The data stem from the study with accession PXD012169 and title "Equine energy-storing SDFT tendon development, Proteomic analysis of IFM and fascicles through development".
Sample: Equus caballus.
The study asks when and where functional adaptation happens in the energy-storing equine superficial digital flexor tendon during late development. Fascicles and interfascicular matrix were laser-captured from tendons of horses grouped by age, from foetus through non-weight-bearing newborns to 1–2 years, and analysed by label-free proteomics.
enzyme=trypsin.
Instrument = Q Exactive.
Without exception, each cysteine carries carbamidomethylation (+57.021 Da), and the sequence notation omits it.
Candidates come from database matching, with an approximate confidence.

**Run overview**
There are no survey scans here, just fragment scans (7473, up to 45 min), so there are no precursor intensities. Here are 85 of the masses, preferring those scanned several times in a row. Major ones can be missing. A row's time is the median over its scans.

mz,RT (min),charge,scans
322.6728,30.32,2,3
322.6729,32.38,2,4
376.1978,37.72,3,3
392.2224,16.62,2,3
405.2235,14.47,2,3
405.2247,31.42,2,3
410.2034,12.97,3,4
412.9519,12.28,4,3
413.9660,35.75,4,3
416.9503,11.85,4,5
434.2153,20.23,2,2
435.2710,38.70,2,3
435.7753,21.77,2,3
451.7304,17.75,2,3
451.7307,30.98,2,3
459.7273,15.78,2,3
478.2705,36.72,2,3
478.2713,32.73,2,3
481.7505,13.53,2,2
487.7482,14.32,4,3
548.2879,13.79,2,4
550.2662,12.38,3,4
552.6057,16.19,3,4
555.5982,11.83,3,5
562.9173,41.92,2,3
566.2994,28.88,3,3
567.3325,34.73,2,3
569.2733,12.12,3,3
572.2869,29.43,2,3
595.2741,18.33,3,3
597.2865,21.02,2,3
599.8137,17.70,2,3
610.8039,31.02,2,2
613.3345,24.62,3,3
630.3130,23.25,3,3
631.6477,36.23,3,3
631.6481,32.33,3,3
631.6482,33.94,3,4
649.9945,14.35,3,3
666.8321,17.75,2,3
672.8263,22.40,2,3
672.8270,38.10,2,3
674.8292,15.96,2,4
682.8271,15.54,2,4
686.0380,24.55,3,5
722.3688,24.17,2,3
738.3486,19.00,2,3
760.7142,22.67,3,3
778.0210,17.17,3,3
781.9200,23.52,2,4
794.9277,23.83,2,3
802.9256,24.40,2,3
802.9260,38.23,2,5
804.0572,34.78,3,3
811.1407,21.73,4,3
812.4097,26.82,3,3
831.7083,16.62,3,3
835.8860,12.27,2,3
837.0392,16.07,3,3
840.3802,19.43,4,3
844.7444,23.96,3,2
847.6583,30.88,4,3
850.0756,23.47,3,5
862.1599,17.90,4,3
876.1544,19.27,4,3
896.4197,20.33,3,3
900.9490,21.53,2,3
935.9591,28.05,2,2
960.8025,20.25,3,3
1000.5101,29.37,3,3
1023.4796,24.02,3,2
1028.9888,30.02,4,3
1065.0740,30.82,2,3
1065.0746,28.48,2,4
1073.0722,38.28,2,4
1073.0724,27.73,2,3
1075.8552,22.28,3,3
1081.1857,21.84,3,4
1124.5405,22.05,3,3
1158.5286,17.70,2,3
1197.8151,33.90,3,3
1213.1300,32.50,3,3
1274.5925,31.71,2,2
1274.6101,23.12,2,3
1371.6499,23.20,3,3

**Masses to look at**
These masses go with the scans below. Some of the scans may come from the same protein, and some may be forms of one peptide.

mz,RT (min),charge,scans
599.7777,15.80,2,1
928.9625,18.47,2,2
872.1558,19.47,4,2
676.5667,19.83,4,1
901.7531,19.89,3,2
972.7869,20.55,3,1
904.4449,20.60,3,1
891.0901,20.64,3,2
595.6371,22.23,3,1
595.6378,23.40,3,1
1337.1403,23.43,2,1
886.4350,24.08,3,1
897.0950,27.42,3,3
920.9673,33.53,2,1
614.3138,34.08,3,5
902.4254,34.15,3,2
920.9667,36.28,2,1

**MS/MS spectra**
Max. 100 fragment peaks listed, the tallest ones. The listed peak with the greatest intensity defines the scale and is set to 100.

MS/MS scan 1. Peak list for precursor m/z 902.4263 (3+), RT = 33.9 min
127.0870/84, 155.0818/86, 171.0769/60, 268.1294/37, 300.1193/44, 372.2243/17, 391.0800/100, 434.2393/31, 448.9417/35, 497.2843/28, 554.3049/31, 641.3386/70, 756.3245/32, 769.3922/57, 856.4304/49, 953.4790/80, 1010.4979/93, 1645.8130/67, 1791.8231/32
Annotated peaks: 497.2843 = y5; 554.3049 = y6; 641.3386 = y7; 769.3922 = y9; 856.4304 = y10; 953.4790 = y11; 1010.4979 = y12; 1791.8231 = y20; 127.0870 = int. GP-CO; 155.0818 = int. GP; 171.0769 = int. P(ox)G; 268.1294 = int. GPP(ox); 300.1193 = int. P(ox)GE
Interpretation: GFSGLQGPP(ox)GPP(ox)GSP(ox)GEQGPSGASGPAGPR
Posterior probability: 30%
Other contenders: another sequence or form (prob. 70%)

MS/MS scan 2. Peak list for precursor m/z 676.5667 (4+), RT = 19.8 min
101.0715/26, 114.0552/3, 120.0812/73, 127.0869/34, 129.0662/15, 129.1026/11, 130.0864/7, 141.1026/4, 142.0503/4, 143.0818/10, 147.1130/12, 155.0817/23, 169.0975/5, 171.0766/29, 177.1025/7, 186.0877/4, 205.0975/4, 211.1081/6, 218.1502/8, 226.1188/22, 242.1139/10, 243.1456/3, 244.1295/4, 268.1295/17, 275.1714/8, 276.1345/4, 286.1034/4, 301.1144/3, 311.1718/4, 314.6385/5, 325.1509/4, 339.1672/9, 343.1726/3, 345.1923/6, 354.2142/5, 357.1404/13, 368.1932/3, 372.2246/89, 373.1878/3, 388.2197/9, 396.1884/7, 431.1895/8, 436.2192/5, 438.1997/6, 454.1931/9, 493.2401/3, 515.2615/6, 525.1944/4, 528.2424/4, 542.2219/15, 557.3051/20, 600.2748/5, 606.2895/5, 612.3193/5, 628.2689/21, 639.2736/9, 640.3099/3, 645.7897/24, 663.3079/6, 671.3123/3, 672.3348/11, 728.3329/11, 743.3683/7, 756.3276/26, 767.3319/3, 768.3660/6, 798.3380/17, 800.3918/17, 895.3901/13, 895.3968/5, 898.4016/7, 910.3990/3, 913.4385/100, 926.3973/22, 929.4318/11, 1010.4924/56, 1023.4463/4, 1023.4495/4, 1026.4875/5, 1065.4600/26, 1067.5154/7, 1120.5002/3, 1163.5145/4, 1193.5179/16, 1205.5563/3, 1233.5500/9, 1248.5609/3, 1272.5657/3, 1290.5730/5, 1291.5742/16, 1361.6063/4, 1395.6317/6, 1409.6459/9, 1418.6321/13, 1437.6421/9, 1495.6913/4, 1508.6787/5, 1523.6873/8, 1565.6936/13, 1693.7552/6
Annotated peaks: 147.1130 = y1; 218.1502 = y2; 275.1714 = y3; 372.2246 = y4; 557.3051 = y6; 672.3348 = y7; 743.3683 = y8; 800.3918 = y9; 913.4385 = y10; 1010.4924 = y11; 1067.5154 = y12; 129.0662 = b2; 242.1139 = b3; 756.3276 = b8; 926.3973 = b10; 1023.4495 = b11; 1193.5179 = b13; 1290.5730 = b14; 645.7897 = b14 2+; 1361.6063 = b15; 1418.6321 = b16; 1565.6936 = b17; 1693.7552 = b19; 129.1026 = y1-H2O; 130.0864 = y1-NH3; 354.2142 = y4-H2O; 663.3079 = y15-NH3 2+; 1272.5657 = b14-H2O; 1065.4600 = b24-NH3 2+; 101.0715 = a2; 728.3329 = a8; 898.4016 = a10; 127.0869 = int. GP-CO; 141.1026 = int. PA-CO; 143.0818 = int. P(ox)G-CO; 155.0817 = int. GP; 169.0975 = int. PA; 171.0766 = int. P(ox)G; 177.1025 = int. GF-CO; 186.0877 = int. GQ; 205.0975 = int. GF; 211.1081 = int. PP(ox); 226.1188 = int. QP; 268.1295 = int. P(ox)GP; 276.1345 = int. AGF; 286.1034 = int. P(ox)GD; 301.1144 = int. DGQ; 325.1509 = int. GPP(ox)G; 339.1672 = int. P(ox)GPA; 343.1726 = int. RGE; 357.1404 = int. AP(ox)GD; 373.1878 = int. PAGF; 396.1884 = int. P(ox)GPAG; 436.2192 = int. PP(ox)GPA; 438.1997 = int. P(ox)GPP(ox)G; 454.1931 = int. PP(ox)GAD; 493.2401 = int. PP(ox)GPAG; 542.2219 = int. P(ox)GADGQ; 628.2689 = int. P(ox)GDRGE; 120.0812 = imm F
Interpretation: GAP(ox)GDRGEP(ox)GPP(ox)GPAGFAGPP(ox)GADGQPGAK
Posterior probability: 70%
Other contenders: another sequence or form (prob. 30%)

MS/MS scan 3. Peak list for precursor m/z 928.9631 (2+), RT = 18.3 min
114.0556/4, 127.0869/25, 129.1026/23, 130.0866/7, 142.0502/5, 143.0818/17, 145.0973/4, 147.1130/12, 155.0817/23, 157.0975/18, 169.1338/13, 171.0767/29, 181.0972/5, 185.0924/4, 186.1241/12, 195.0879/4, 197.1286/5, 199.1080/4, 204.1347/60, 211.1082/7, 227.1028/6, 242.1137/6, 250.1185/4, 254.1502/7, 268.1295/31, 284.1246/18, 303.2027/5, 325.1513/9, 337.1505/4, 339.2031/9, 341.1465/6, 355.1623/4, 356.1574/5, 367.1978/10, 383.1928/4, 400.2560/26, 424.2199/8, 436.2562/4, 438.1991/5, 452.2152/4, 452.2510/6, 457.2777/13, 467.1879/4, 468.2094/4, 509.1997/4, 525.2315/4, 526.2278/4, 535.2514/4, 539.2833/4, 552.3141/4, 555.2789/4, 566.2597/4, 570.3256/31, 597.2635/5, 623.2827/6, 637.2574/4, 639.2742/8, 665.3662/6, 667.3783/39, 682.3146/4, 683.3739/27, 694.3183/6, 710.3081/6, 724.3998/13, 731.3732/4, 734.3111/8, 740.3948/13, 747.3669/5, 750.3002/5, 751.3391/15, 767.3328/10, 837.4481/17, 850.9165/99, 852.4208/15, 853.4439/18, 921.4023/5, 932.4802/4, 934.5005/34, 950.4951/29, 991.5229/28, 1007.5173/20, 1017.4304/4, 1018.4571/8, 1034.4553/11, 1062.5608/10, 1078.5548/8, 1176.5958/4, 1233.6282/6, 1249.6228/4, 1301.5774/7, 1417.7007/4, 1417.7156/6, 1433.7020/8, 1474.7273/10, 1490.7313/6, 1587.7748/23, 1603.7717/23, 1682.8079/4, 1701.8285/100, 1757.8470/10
Annotated peaks: 147.1130 = y1; 204.1347 = y2; 303.2027 = y3; 400.2560 = y4; 457.2777 = y5; 570.3256 = y6; 683.3739 = y7; 740.3948 = y8; 853.4439 = y9; 950.4951 = y10; 1007.5173 = y11; 1078.5548 = y12; 1249.6228 = y14; 1433.7020 = y16; 1490.7313 = y17; 1603.7717 = y18; 850.9165 = y19 2+; 1757.8470 = y20; 157.0975 = b2; 254.1502 = b3; 367.1978 = b4; 424.2199 = b5; 130.0866 = y1-NH3; 186.1241 = y2-H2O; 1682.8079 = y19-H2O; 129.1026 = a2; 339.2031 = a4; 242.1137 = int. GPS; 268.1295 = int. GPP(ox); 284.1246 = int. P(ox)GP(ox); 325.1513 = int. GPP(ox)G; 341.1465 = int. GP(ox)P(ox)G; 355.1623 = int. P(ox)GPS; 356.1574 = int. PSGN; 452.2152 = int. PP(ox)GPS; 526.2278 = int. P(ox)GPSGN
Interpretation: VGPP(ox)GPSGNAGPP(ox)GP(ox)P(ox)GPVGK
Posterior probability: 35%
Other contenders: VGPP(ox)GP(ox)SGNAGPP(ox)GPP(ox)GPVGK (prob. 15%); VGPP(ox)GPSGNAGP(ox)P(ox)GPP(ox)GPVGK (prob. 15%); another sequence or form (prob. 35%)
Too few site-determining ions to place the modification firmly.

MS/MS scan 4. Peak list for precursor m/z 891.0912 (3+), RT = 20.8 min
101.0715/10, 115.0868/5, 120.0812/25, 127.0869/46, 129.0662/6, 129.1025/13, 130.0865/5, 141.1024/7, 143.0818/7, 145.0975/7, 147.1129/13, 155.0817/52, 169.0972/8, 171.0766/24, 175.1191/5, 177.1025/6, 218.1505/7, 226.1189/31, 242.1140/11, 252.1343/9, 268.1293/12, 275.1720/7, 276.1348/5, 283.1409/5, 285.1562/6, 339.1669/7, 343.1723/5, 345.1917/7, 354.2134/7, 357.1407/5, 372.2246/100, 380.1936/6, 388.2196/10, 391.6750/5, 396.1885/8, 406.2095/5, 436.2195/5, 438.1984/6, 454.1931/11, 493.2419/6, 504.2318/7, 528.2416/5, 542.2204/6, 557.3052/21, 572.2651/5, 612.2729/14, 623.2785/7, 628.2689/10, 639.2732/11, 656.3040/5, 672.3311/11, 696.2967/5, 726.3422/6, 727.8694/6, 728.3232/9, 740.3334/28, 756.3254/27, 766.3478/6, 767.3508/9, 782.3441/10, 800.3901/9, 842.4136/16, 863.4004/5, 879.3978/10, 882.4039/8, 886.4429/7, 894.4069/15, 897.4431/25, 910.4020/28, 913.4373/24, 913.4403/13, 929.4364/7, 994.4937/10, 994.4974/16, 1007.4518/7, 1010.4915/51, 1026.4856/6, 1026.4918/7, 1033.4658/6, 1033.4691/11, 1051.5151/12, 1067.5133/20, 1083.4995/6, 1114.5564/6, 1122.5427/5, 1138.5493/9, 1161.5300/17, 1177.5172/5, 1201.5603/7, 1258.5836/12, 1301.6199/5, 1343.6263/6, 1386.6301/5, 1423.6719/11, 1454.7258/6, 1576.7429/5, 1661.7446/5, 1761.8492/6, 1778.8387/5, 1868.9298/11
Annotated peaks: 147.1129 = y1; 218.1505 = y2; 275.1720 = y3; 372.2246 = y4; 557.3052 = y6; 672.3311 = y7; 800.3901 = y9; 913.4373 = y10; 1010.4915 = y11; 1067.5133 = y12; 1138.5493 = y13; 1761.8492 = y20; 129.0662 = b2; 226.1189 = b3; 283.1409 = b4; 740.3334 = b8; 910.4020 = b10; 1007.4518 = b11; 504.2318 = b11 2+; 1161.5300 = b13; 1258.5836 = b14; 1386.6301 = b16; 129.1025 = y1-H2O; 130.0865 = y1-NH3; 354.2134 = y4-H2O; 726.3422 = y8-NH3; 572.2651 = b13-H2O 2+; 656.3040 = b15-H2O 2+; 101.0715 = a2; 882.4039 = a10; 127.0869 = int. PG-CO; 141.1024 = int. AP-CO; 143.0818 = int. P(ox)G-CO; 155.0817 = int. PG; 169.0972 = int. AP; 171.0766 = int. P(ox)G; 242.1140 = int. P(ox)GA; 252.1343 = int. GPP; 268.1293 = int. P(ox)GP; 276.1348 = int. AGF; 339.1669 = int. AGPP(ox); 343.1723 = int. RGE; 357.1407 = int. GEP(ox)G; 380.1936 = int. PGPAG; 454.1931 = int. PP(ox)GAD; 542.2204 = int. P(ox)GADGQ; 612.2729 = int. PGDRGE; 120.0812 = imm F
Interpretation: GAPGDRGEP(ox)GPPGPAGFAGPP(ox)GADGQPGAK
Posterior probability: 50%
Other contenders: GAP(ox)GDRGEPGPPGPAGFAGPP(ox)GADGQPGAK (prob. 15%); another sequence or form (prob. 35%)
Too few site-determining ions to place the modification firmly.

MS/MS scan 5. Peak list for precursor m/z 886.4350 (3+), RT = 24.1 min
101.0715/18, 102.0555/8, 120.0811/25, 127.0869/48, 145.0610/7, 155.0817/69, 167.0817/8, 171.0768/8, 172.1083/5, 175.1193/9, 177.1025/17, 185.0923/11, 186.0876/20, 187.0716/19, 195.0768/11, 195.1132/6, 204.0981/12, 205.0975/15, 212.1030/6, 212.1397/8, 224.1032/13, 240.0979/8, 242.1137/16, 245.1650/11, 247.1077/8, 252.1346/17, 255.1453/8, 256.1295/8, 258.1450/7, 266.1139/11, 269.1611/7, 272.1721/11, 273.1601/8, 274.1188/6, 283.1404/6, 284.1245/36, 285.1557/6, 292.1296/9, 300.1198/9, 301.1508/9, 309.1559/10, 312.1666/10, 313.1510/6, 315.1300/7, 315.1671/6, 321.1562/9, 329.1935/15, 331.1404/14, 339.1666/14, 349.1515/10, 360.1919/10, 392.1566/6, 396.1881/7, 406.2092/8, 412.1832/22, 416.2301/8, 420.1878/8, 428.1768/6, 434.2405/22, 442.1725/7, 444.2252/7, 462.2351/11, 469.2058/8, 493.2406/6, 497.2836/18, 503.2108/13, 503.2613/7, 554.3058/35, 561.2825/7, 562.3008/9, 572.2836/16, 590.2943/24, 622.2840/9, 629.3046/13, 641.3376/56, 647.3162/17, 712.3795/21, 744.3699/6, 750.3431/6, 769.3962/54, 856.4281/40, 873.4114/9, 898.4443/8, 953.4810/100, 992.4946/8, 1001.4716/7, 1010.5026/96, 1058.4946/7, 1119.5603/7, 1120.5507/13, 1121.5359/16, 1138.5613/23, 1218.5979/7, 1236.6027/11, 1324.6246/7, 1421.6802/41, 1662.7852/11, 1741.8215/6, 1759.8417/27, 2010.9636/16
Annotated peaks: 175.1193 = y1; 272.1721 = y2; 329.1935 = y3; 497.2836 = y5; 554.3058 = y6; 641.3376 = y7; 712.3795 = y8; 769.3962 = y9; 856.4281 = y10; 953.4810 = y11; 1010.5026 = y12; 1138.5613 = y13; 1324.6246 = y15; 1421.6802 = y16; 1662.7852 = y19; 1759.8417 = y20; 2010.9636 = y23; 205.0975 = b2; 292.1296 = b3; 349.1515 = b4; 462.2351 = b5; 590.2943 = b6; 647.3162 = b7; 744.3699 = b8; 898.4443 = b10; 1236.6027 = b14; 255.1453 = y2-NH3; 312.1666 = y3-NH3; 992.4946 = y12-H2O; 1120.5507 = y13-H2O; 1121.5359 = y13-NH3; 1741.8215 = y20-H2O; 274.1188 = b3-H2O; 331.1404 = b4-H2O; 444.2252 = b5-H2O; 572.2836 = b6-H2O; 629.3046 = b7-H2O; 1218.5979 = b14-H2O; 177.1025 = a2; 321.1562 = a4; 434.2405 = a5; 562.3008 = a6; 127.0869 = int. GP-CO; 145.0610 = int. SG; 155.0817 = int. GP; 167.0817 = int. SP-H2O; 185.0923 = int. SP; 186.0876 = int. QG; 187.0716 = int. GE; 195.1132 = int. PP; 224.1032 = int. PGS-H2O; 242.1137 = int. PGS; 252.1346 = int. GPP; 258.1450 = int. SGL; 266.1139 = int. PGE-H2O; 283.1404 = int. QGP; 284.1245 = int. PGE; 309.1559 = int. GPPG; 313.1510 = int. PSGA; 315.1300 = int. GEQ; 339.1666 = int. PPGS; 396.1881 = int. PGSPG; 406.2092 = int. PGPPG; 412.1832 = int. PGEQ; 469.2058 = int. PGEQG; 493.2406 = int. PGPPGS; 503.2613 = int. PPGPPG; 101.0715 = imm Q; 102.0555 = imm E; 120.0811 = imm F
Interpretation: GFSGLQGPPGPPGSPGEQGPSGASGPAGPR
Posterior probability: 99%

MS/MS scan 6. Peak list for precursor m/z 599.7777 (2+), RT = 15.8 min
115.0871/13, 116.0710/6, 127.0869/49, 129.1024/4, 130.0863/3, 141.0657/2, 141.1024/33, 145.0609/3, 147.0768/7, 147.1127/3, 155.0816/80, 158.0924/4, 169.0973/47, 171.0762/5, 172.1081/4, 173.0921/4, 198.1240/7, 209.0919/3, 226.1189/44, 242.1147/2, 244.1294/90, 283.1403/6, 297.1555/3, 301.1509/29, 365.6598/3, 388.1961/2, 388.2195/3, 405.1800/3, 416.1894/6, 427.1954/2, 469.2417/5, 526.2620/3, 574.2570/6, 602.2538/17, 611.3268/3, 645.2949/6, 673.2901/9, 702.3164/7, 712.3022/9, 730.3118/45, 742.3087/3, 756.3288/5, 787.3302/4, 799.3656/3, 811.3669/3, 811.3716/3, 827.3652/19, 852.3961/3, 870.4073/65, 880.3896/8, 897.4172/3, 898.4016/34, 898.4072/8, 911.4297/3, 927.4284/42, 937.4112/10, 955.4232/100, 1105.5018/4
Annotated peaks: 147.0768 = y2; 244.1294 = y3; 301.1509 = y4; 469.2417 = y6; 526.2620 = y7; 145.0609 = b2; 416.1894 = b4; 602.2538 = b6; 673.2901 = b7; 730.3118 = b8; 365.6598 = b8 2+; 827.3652 = b9; 898.4016 = b10; 955.4232 = b11; 226.1189 = y3-H2O; 283.1403 = y4-H2O; 712.3022 = b8-H2O; 405.1800 = b9-H2O 2+; 880.3896 = b10-H2O; 937.4112 = b11-H2O; 1105.5018 = b13-H2O; 388.1961 = a4; 574.2570 = a6; 645.2949 = a7; 702.3164 = a8; 799.3656 = a9; 870.4073 = a10; 927.4284 = a11; 127.0869 = int. GP-CO; 141.1024 = int. PA-CO; 155.0816 = int. GP; 169.0973 = int. PA; 297.1555 = int. AGPA
Interpretation: SGDRGEAGPAGPAG
Posterior probability: 99%

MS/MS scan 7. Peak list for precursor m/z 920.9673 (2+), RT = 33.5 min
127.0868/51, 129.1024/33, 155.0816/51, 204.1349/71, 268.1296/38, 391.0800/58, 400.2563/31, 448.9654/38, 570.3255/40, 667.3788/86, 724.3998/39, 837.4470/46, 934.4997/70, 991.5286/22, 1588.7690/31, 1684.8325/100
Annotated peaks: 204.1349 = y2; 400.2563 = y4; 570.3255 = y6; 667.3788 = y7; 724.3998 = y8; 837.4470 = y9; 934.4997 = y10; 991.5286 = y11; 1684.8325 = y19; 129.1024 = a2; 127.0868 = int. GP-CO; 155.0816 = int. GP; 268.1296 = int. GPP(ox)
Interpretation: VGPP(ox)GPSGNAGPP(ox)GPP(ox)GPVGK
Posterior probability: 35%
Other contenders: another sequence or form (prob. 65%)

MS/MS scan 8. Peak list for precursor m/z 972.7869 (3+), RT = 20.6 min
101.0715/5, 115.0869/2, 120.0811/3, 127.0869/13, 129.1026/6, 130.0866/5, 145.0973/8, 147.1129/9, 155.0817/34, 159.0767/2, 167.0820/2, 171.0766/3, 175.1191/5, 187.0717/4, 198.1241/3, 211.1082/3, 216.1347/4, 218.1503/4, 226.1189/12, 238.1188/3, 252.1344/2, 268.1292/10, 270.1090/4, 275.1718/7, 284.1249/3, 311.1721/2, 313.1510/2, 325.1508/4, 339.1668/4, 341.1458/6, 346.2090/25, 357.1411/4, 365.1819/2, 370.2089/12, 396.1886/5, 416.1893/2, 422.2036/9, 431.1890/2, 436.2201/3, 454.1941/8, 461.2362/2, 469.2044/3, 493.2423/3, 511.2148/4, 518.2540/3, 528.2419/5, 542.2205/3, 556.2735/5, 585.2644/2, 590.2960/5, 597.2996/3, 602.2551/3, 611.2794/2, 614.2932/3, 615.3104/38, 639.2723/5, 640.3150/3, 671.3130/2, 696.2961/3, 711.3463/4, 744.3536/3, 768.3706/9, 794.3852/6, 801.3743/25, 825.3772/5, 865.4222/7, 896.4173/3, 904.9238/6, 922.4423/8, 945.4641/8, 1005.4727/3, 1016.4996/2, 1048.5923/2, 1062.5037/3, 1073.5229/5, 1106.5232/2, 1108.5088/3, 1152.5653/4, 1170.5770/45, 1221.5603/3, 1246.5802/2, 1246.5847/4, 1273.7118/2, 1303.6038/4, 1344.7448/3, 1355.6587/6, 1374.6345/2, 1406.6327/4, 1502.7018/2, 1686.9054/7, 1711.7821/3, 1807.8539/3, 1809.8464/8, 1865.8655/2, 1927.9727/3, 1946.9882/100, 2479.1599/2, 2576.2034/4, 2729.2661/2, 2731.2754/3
Annotated peaks: nothing assigned
Interpretation: unidentified

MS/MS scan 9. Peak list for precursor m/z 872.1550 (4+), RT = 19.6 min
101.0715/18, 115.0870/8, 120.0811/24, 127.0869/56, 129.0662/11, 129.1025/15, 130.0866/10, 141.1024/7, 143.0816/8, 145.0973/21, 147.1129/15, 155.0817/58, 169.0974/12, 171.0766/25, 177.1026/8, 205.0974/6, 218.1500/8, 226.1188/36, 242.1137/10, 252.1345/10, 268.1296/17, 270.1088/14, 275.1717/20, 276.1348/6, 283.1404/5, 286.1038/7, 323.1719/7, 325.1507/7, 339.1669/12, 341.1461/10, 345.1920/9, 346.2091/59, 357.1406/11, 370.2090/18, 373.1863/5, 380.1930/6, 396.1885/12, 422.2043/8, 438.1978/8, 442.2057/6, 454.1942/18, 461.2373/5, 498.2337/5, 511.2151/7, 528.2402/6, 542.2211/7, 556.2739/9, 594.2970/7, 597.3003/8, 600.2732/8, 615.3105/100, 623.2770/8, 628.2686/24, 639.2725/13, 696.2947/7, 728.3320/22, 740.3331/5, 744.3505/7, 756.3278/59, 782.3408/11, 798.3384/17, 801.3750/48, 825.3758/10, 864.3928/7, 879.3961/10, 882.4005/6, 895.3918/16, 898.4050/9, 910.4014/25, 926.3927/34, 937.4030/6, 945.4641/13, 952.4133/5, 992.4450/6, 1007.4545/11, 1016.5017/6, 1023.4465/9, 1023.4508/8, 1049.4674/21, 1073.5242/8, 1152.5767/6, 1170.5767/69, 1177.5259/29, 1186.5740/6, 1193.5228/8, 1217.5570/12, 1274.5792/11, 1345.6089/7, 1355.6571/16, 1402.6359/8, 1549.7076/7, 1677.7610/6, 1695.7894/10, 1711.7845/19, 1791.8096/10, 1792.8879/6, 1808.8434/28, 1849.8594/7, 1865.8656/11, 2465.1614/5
Annotated peaks: nothing assigned
Interpretation: no confident match

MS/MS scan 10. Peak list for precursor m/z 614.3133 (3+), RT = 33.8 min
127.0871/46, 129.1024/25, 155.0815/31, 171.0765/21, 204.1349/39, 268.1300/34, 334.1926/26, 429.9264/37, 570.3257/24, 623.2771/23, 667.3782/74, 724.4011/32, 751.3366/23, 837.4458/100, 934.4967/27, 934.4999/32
Annotated peaks: 204.1349 = y2; 570.3257 = y6; 667.3782 = y7; 334.1926 = y7 2+; 724.4011 = y8; 837.4458 = y9; 934.4999 = y10; 129.1024 = a2; 127.0871 = int. GP-CO; 155.0815 = int. GP; 171.0765 = int. P(ox)G; 268.1300 = int. GPP(ox)
Interpretation: VGPP(ox)GPSGNAGPP(ox)GPP(ox)GPVGK
Posterior probability: 30%
Other contenders: another sequence or form (prob. 70%)

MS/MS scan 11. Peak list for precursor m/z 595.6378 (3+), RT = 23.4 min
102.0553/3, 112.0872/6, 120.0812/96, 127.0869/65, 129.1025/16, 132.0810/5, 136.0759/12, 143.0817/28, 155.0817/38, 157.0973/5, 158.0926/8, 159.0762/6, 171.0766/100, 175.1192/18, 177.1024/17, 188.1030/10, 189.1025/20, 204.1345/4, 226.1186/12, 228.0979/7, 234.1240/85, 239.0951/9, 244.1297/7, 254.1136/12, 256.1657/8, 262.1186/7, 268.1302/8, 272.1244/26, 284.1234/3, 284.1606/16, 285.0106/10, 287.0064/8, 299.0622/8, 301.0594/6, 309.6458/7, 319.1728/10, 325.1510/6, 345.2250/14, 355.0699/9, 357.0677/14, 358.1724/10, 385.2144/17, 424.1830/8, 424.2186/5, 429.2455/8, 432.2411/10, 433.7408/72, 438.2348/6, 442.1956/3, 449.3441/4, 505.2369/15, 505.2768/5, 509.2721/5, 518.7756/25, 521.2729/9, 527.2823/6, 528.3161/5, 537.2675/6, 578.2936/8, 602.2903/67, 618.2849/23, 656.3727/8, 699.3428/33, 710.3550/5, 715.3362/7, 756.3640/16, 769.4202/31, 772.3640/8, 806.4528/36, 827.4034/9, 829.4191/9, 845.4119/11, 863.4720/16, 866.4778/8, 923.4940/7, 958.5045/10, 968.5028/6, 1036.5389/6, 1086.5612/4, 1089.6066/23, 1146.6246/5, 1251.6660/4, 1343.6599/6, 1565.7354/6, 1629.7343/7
Annotated peaks: 175.1192 = y1; 319.1728 = y3; 505.2369 = y5; 602.2903 = y6; 699.3428 = y7; 756.3640 = y8; 827.4034 = y9; 155.0817 = b2; 268.1302 = b3; 325.1510 = b4; 521.2729 = b6; 578.2936 = b7; 845.4119 = b10; 958.5045 = b11; 1086.5612 = b13; 158.0926 = y1-NH3; 127.0869 = a2; 226.1186 = int. AGP; 284.1234 = int. PGE; 284.1606 = int. P(ox)GL; 424.2186 = int. P(ox)GPVG; 509.2721 = int. PP(ox)GLAG; 102.0553 = imm E; 112.0872 = imm R-NH3
Interpretation: GPP(ox)GPVGPP(ox)GLAGPPGESGR
Posterior probability: 65%
Other contenders: another sequence or form (prob. 35%)

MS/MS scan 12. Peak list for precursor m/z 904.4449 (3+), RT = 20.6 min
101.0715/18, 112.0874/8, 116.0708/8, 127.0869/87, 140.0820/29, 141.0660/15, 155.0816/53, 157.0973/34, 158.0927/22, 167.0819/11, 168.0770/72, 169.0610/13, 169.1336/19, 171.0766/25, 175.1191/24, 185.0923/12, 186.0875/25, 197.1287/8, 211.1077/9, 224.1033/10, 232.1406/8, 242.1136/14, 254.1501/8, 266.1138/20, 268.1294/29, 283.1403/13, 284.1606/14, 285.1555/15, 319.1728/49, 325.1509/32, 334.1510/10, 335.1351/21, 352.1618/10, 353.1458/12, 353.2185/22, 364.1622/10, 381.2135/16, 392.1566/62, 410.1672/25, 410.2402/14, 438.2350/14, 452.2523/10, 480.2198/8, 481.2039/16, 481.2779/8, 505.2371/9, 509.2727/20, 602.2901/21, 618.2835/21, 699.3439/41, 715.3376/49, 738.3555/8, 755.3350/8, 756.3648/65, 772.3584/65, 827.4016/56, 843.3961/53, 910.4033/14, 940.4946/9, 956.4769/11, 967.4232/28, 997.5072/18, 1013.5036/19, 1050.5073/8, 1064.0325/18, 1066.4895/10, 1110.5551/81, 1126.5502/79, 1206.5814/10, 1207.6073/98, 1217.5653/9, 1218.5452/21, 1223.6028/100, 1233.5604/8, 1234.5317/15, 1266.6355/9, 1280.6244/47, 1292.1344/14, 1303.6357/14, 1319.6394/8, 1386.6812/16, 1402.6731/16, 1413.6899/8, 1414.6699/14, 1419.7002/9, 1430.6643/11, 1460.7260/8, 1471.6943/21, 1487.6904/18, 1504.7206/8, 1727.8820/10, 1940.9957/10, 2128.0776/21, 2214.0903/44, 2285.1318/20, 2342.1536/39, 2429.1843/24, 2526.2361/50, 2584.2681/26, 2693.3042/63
Annotated peaks: 175.1191 = y1; 232.1406 = y2; 319.1728 = y3; 505.2371 = y5; 618.2835 = y6; 715.3376 = y7; 772.3584 = y8; 843.3961 = y9; 956.4769 = y10; 1013.5036 = y11; 1126.5502 = y12; 1223.6028 = y13; 1280.6244 = y14; 1727.8820 = y19; 1940.9957 = y21; 1064.0325 = y23 2+; 2214.0903 = y24; 2285.1318 = y25; 2342.1536 = y26; 2429.1843 = y27; 2526.2361 = y28; 1292.1344 = y29 2+; 186.0875 = b2; 283.1403 = b3; 755.3350 = y8-NH3; 1206.5814 = y13-NH3; 168.0770 = b2-H2O; 169.0610 = b2-NH3; 266.1138 = b3-NH3; 352.1618 = b4-H2O; 353.1458 = b4-NH3; 410.1672 = b5-NH3; 480.2198 = b6-H2O; 481.2039 = b6-NH3; 910.4033 = b10-NH3; 967.4232 = b11-NH3; 1217.5653 = b14-H2O; 1218.5452 = b14-NH3; 1413.6899 = b16-H2O; 1414.6699 = b16-NH3; 1471.6943 = b17-NH3; 101.0715 = a1; 158.0927 = a2; 127.0869 = int. GP-CO; 155.0816 = int. GP; 157.0973 = int. VG; 167.0819 = int. PS-H2O; 169.1336 = int. PV-CO; 171.0766 = int. P(ox)G; 185.0923 = int. PS; 197.1287 = int. PV; 211.1077 = int. PP(ox); 224.1033 = int. GPS-H2O; 242.1136 = int. GPS; 254.1501 = int. GPV; 268.1294 = int. GPP(ox); 284.1606 = int. P(ox)GL; 325.1509 = int. GPP(ox)G; 381.2135 = int. PP(ox)GL; 452.2523 = int. PP(ox)GLA; 509.2727 = int. PP(ox)GLAG; 112.0874 = imm R-NH3
Interpretation: QGPSGASGERGPPGPVGPP(ox)GLAGPP(ox)GESGR
Posterior probability: 45%
Other contenders: QGPSGASGERGPPGPVGPP(ox)GLAGP(ox)PGESGR (prob. 15%); QGPSGASGERGPPGPVGP(ox)P(ox)GLAGPPGESGR (prob. 5%); another sequence or form (prob. 35%)
Too few site-determining ions to place the modification firmly.

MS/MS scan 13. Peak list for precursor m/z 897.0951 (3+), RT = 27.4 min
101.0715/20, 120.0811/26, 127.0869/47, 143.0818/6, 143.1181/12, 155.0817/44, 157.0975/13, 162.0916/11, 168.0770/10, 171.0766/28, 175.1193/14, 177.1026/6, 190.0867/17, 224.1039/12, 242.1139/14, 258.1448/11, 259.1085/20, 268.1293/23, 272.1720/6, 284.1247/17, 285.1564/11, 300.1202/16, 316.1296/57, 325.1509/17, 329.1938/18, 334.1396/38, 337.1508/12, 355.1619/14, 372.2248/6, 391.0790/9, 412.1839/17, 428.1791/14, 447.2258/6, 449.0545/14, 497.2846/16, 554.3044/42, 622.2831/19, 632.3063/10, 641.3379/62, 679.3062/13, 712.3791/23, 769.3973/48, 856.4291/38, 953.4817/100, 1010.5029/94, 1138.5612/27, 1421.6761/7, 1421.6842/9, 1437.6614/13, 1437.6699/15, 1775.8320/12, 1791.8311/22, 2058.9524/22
Annotated peaks: 175.1193 = y1; 272.1720 = y2; 329.1938 = y3; 497.2846 = y5; 554.3044 = y6; 641.3379 = y7; 712.3791 = y8; 769.3973 = y9; 856.4291 = y10; 953.4817 = y11; 1010.5029 = y12; 1138.5612 = y13; 1437.6699 = y16; 1775.8320 = y20; 177.1026 = a2; 127.0869 = int. GP-CO; 143.0818 = int. P(ox)G-CO; 155.0817 = int. GP; 171.0766 = int. P(ox)G; 224.1039 = int. PGS-H2O; 242.1139 = int. PGS; 258.1448 = int. SGL; 268.1293 = int. GPP(ox); 300.1202 = int. P(ox)GE; 325.1509 = int. GPP(ox)G; 355.1619 = int. PGSP(ox); 412.1839 = int. EQGP; 428.1791 = int. P(ox)GEQ; 101.0715 = imm Q; 120.0811 = imm F
Interpretation: GFSGLQGPP(ox)GPPGSP(ox)GEQGPSGASGPAGPR
Posterior probability: 15%
Other contenders: GFSGLQGPP(ox)GPP(ox)GSPGEQGPSGASGPAGPR (prob. 10%); GFSGLQGPPGPP(ox)GSP(ox)GEQGPSGASGPAGPR (prob. 10%); another sequence or form (prob. 65%)
Too few site-determining ions to place the modification firmly.

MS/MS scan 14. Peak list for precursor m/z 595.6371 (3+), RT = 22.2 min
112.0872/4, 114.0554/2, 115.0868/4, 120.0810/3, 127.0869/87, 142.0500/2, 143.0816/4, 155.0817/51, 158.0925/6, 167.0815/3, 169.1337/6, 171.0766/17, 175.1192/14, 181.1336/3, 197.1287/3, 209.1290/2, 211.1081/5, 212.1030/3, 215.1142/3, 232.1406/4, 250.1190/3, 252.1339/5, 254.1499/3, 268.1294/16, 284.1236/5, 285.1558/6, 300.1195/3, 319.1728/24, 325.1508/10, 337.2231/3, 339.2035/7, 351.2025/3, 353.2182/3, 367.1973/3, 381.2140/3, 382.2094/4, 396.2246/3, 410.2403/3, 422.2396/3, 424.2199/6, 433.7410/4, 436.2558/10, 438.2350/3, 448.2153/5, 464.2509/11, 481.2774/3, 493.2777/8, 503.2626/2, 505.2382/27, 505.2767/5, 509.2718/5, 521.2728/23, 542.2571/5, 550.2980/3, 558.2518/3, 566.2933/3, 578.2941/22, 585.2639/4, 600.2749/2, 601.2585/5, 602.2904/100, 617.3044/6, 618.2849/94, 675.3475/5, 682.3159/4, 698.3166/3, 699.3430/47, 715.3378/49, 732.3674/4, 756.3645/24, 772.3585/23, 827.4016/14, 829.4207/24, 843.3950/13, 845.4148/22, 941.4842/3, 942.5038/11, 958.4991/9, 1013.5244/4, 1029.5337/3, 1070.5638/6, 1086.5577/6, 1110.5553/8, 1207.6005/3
Annotated peaks: 175.1192 = y1; 232.1406 = y2; 319.1728 = y3; 448.2153 = y4; 505.2382 = y5; 602.2904 = y6; 699.3430 = y7; 756.3645 = y8; 827.4016 = y9; 1110.5553 = y12; 1207.6005 = y13; 155.0817 = b2; 268.1294 = b3; 325.1508 = b4; 521.2728 = b6; 578.2941 = b7; 675.3475 = b8; 845.4148 = b10; 958.4991 = b11; 1029.5337 = b12; 1086.5577 = b13; 158.0925 = y1-NH3; 215.1142 = y2-NH3; 585.2639 = y6-NH3; 682.3159 = y7-NH3; 250.1190 = b3-H2O; 503.2626 = b6-H2O; 127.0869 = a2; 493.2777 = a6; 550.2980 = a7; 143.0816 = int. P(ox)G-CO; 169.1337 = int. PV-CO; 171.0766 = int. P(ox)G; 197.1287 = int. PV; 211.1081 = int. PP(ox); 252.1339 = int. GPP; 254.1499 = int. GPV; 284.1236 = int. PGE; 339.2035 = int. LAGP; 351.2025 = int. PVGP; 367.1973 = int. P(ox)GPV; 381.2140 = int. PP(ox)GL; 424.2199 = int. P(ox)GPVG; 464.2509 = int. PP(ox)GPV; 509.2718 = int. PP(ox)GLAG; 112.0872 = imm R-NH3
Interpretation: GPP(ox)GPVGPP(ox)GLAGPPGESGR
Posterior probability: 50%
Other contenders: GPP(ox)GPVGPPGLAGPP(ox)GESGR (prob. 15%); GP(ox)PGPVGPP(ox)GLAGPPGESGR (prob. 5%); another sequence or form (prob. 30%)
Too few site-determining ions to place the modification firmly.

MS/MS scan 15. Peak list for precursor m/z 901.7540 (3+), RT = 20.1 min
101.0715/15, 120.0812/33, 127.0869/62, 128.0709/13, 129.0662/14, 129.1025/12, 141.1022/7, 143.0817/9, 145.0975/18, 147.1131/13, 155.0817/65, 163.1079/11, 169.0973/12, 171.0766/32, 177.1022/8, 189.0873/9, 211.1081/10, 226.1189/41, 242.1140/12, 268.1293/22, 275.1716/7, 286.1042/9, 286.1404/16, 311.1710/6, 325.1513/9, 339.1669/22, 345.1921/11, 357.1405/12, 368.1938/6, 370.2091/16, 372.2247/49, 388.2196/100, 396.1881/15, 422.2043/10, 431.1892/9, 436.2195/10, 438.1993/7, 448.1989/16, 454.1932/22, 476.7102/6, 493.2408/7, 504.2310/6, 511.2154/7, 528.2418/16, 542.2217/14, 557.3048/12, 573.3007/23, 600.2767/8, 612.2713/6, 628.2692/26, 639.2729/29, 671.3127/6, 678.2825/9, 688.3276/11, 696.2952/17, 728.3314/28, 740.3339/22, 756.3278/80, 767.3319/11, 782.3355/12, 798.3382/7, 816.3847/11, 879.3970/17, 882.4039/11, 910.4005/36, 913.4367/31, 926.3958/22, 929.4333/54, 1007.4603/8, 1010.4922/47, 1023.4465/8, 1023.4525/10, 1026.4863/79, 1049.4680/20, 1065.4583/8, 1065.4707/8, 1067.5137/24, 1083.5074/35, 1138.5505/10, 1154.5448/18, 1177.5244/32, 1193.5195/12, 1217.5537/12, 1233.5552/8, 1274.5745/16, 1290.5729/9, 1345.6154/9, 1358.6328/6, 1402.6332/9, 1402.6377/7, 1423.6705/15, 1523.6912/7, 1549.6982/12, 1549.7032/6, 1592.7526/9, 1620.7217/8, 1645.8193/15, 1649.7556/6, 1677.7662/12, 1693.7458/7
Annotated peaks: 147.1131 = y1; 275.1716 = y3; 388.2196 = y4; 573.3007 = y6; 688.3276 = y7; 816.3847 = y9; 929.4333 = y10; 1026.4863 = y11; 1083.5074 = y12; 1154.5448 = y13; 1358.6328 = y15; 129.0662 = b2; 242.1140 = b3; 756.3278 = b8; 910.4005 = b10; 1007.4603 = b11; 504.2310 = b11 2+; 1177.5244 = b13; 1274.5745 = b14; 1345.6154 = b15; 1402.6332 = b16; 1549.7032 = b17; 1677.7662 = b19; 129.1025 = y1-H2O; 370.2091 = y4-H2O; 879.3970 = b20-NH3 2+; 101.0715 = a2; 728.3314 = a8; 882.4039 = a10; 226.1189 = int. GPA; 268.1293 = int. GPP(ox); 286.1042 = int. P(ox)GD; 325.1513 = int. GPP(ox)G; 339.1669 = int. P(ox)GPA; 357.1405 = int. AP(ox)GD; 396.1881 = int. P(ox)GPAG; 422.2043 = int. PGPP(ox)G; 436.2195 = int. PP(ox)GPA; 454.1932 = int. PP(ox)GAD; 493.2408 = int. PP(ox)GPAG; 511.2154 = int. PP(ox)GADG; 542.2217 = int. P(ox)GADGQ; 628.2692 = int. P(ox)GDRGE; 120.0812 = imm F
Interpretation: GAP(ox)GDRGEPGPP(ox)GPAGFAGPP(ox)GADGQP(ox)GAK
Posterior probability: 55%
Other contenders: GAPGDRGEP(ox)GPP(ox)GPAGFAGPP(ox)GADGQP(ox)GAK (prob. 5%); another sequence or form (prob. 40%)
Too few site-determining ions to place the modification firmly.

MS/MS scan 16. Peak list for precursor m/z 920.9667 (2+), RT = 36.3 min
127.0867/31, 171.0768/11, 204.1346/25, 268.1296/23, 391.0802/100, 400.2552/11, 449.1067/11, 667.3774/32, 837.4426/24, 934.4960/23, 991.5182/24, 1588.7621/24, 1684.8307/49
Annotated peaks: 204.1346 = y2; 400.2552 = y4; 667.3774 = y7; 837.4426 = y9; 934.4960 = y10; 991.5182 = y11; 1684.8307 = y19; 171.0768 = int. P(ox)G; 268.1296 = int. GPP(ox)
Interpretation: VGPP(ox)GPSGNAGPP(ox)GPP(ox)GPVGK
Posterior probability: 30%
Other contenders: another sequence or form (prob. 70%)

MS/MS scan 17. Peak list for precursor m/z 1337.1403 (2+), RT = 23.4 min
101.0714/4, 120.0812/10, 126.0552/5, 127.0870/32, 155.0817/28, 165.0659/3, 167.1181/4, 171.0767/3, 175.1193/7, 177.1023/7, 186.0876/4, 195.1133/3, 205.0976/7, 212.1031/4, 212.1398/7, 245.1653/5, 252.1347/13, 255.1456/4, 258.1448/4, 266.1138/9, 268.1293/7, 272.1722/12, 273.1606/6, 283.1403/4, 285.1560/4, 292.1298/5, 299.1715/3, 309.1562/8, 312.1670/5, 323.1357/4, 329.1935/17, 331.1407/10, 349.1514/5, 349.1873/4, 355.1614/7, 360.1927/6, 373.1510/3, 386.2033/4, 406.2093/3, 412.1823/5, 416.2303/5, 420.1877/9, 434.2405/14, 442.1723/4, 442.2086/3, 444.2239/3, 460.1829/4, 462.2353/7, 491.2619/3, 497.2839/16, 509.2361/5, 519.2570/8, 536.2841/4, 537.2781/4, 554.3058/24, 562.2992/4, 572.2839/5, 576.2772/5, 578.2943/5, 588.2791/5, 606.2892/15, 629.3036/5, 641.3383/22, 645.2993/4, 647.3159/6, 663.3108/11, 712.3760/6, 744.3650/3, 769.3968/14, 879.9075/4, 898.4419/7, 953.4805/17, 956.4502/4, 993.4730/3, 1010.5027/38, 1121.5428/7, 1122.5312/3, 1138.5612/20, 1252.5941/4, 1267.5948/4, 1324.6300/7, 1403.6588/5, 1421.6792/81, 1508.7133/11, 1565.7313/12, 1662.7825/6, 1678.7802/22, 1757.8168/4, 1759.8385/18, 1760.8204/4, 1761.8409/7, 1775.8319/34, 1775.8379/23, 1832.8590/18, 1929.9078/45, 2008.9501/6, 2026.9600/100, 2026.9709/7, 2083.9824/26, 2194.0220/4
Compared with scan 5, the neutral mass is about 15.98 Da heavier. Recurring here: that scan's y7, y8, y9, y11, y12, y13, y15 and y16. Shifted by that mass: scan 5's b14 to 1252.5941, y19 to 1678.7802, y20 to 1775.8319, y23 to 2026.9600.
Annotated peaks: 175.1193 = y1; 272.1722 = y2; 329.1935 = y3; 497.2839 = y5; 554.3058 = y6; 641.3383 = y7; 712.3760 = y8; 769.3968 = y9; 953.4805 = y11; 1010.5027 = y12; 1138.5612 = y13; 1267.5948 = y14; 1324.6300 = y15; 1421.6792 = y16; 1508.7133 = y17; 1565.7313 = y18; 1678.7802 = y19; 1775.8319 = y20; 1832.8590 = y21; 1929.9078 = y22; 2026.9600 = y23; 2083.9824 = y24; 205.0976 = b2; 292.1298 = b3; 349.1514 = b4; 462.2353 = b5; 647.3159 = b7; 744.3650 = b8; 898.4419 = b10; 1252.5941 = b14; 255.1456 = y2-NH3; 312.1670 = y3-NH3; 537.2781 = y6-NH3; 993.4730 = y12-NH3; 1121.5428 = y13-NH3; 1403.6588 = y16-H2O; 1757.8168 = y20-H2O; 879.9075 = y20-NH3 2+; 956.4502 = y22-H2O 2+; 2008.9501 = y23-H2O; 2194.0220 = y25-H2O; 331.1407 = b4-H2O; 444.2239 = b5-H2O; 572.2839 = b6-H2O; 629.3036 = b7-H2O; 177.1023 = a2; 434.2405 = a5; 127.0870 = int. GP-CO; 155.0817 = int. GP; 167.1181 = int. PP-CO; 171.0767 = int. P(ox)G; 186.0876 = int. QG; 195.1133 = int. PP; 252.1347 = int. GPP; 258.1448 = int. SGL; 268.1293 = int. GPP(ox); 283.1403 = int. QGP; 299.1715 = int. GLQ; 309.1562 = int. GPPG; 349.1873 = int. PPGP; 355.1614 = int. PP(ox)GS; 386.2033 = int. SGLQ; 412.1823 = int. PGEQ; 509.2361 = int. PGPP(ox)GS; 519.2570 = int. PPGPP(ox)G; 101.0714 = imm Q; 120.0812 = imm F
Interpretation: GFSGLQGPPGPP(ox)GSPGEQGPSGASGPAGPR
Posterior probability: 75%
Other contenders: another sequence or form (prob. 25%)

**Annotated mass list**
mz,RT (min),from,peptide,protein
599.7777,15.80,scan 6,SGDRGEAGPAGPAG,COL1A1
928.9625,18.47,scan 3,VGPP(ox)GPSGNAGPP(ox)GP(ox)P(ox)GPVGK (only a guess),"COL1A1, if the peptide is right"
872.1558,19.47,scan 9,unknown,-
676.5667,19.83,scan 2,GAP(ox)GDRGEP(ox)GPP(ox)GPAGFAGPP(ox)GADGQPGAK (uncertain),"COL1A1, if the peptide is right"
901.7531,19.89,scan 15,GAP(ox)GDRGEPGPP(ox)GPAGFAGPP(ox)GADGQP(ox)GAK (uncertain),"COL1A1, if the peptide is right"
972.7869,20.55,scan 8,unknown,-
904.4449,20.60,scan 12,QGPSGASGERGPPGPVGPP(ox)GLAGPP(ox)GESGR (only a guess),"COL1A1, if the peptide is right"
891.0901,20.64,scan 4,GAPGDRGEP(ox)GPPGPAGFAGPP(ox)GADGQPGAK (only a guess),"COL1A1, if the peptide is right"
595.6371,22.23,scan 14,GPP(ox)GPVGPP(ox)GLAGPPGESGR (uncertain),"COL1A1, if the peptide is right"
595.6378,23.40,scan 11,GPP(ox)GPVGPP(ox)GLAGPPGESGR (uncertain),"COL1A1, if the peptide is right"
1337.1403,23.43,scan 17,GFSGLQGPPGPP(ox)GSPGEQGPSGASGPAGPR (uncertain),"COL1A1, if the peptide is right"
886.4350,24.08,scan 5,GFSGLQGPPGPPGSPGEQGPSGASGPAGPR,COL1A1
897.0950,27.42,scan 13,GFSGLQGPP(ox)GPPGSP(ox)GEQGPSGASGPAGPR (only a guess),"COL1A1, if the peptide is right"
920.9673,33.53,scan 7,VGPP(ox)GPSGNAGPP(ox)GPP(ox)GPVGK (only a guess),"COL1A1, if the peptide is right"
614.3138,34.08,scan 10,VGPP(ox)GPSGNAGPP(ox)GPP(ox)GPVGK (only a guess),"COL1A1, if the peptide is right"
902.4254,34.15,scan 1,GFSGLQGPP(ox)GPP(ox)GSP(ox)GEQGPSGASGPAGPR (only a guess),"COL1A1, if the peptide is right"
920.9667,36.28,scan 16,VGPP(ox)GPSGNAGPP(ox)GPP(ox)GPVGK (only a guess),"COL1A1, if the peptide is right"

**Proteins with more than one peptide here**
- Scans 5 and 6: 2 peptides of Collagen type I alpha 1 chain (COL1A1, A0A9L0RB71). These scans cover residues 1054-1067 and 1103-1132 of its 1455 residues. Scans 1, 2, 3, 4, 7, 10, 11, 12, 13, 14, 15, 16 and 17 may belong here too.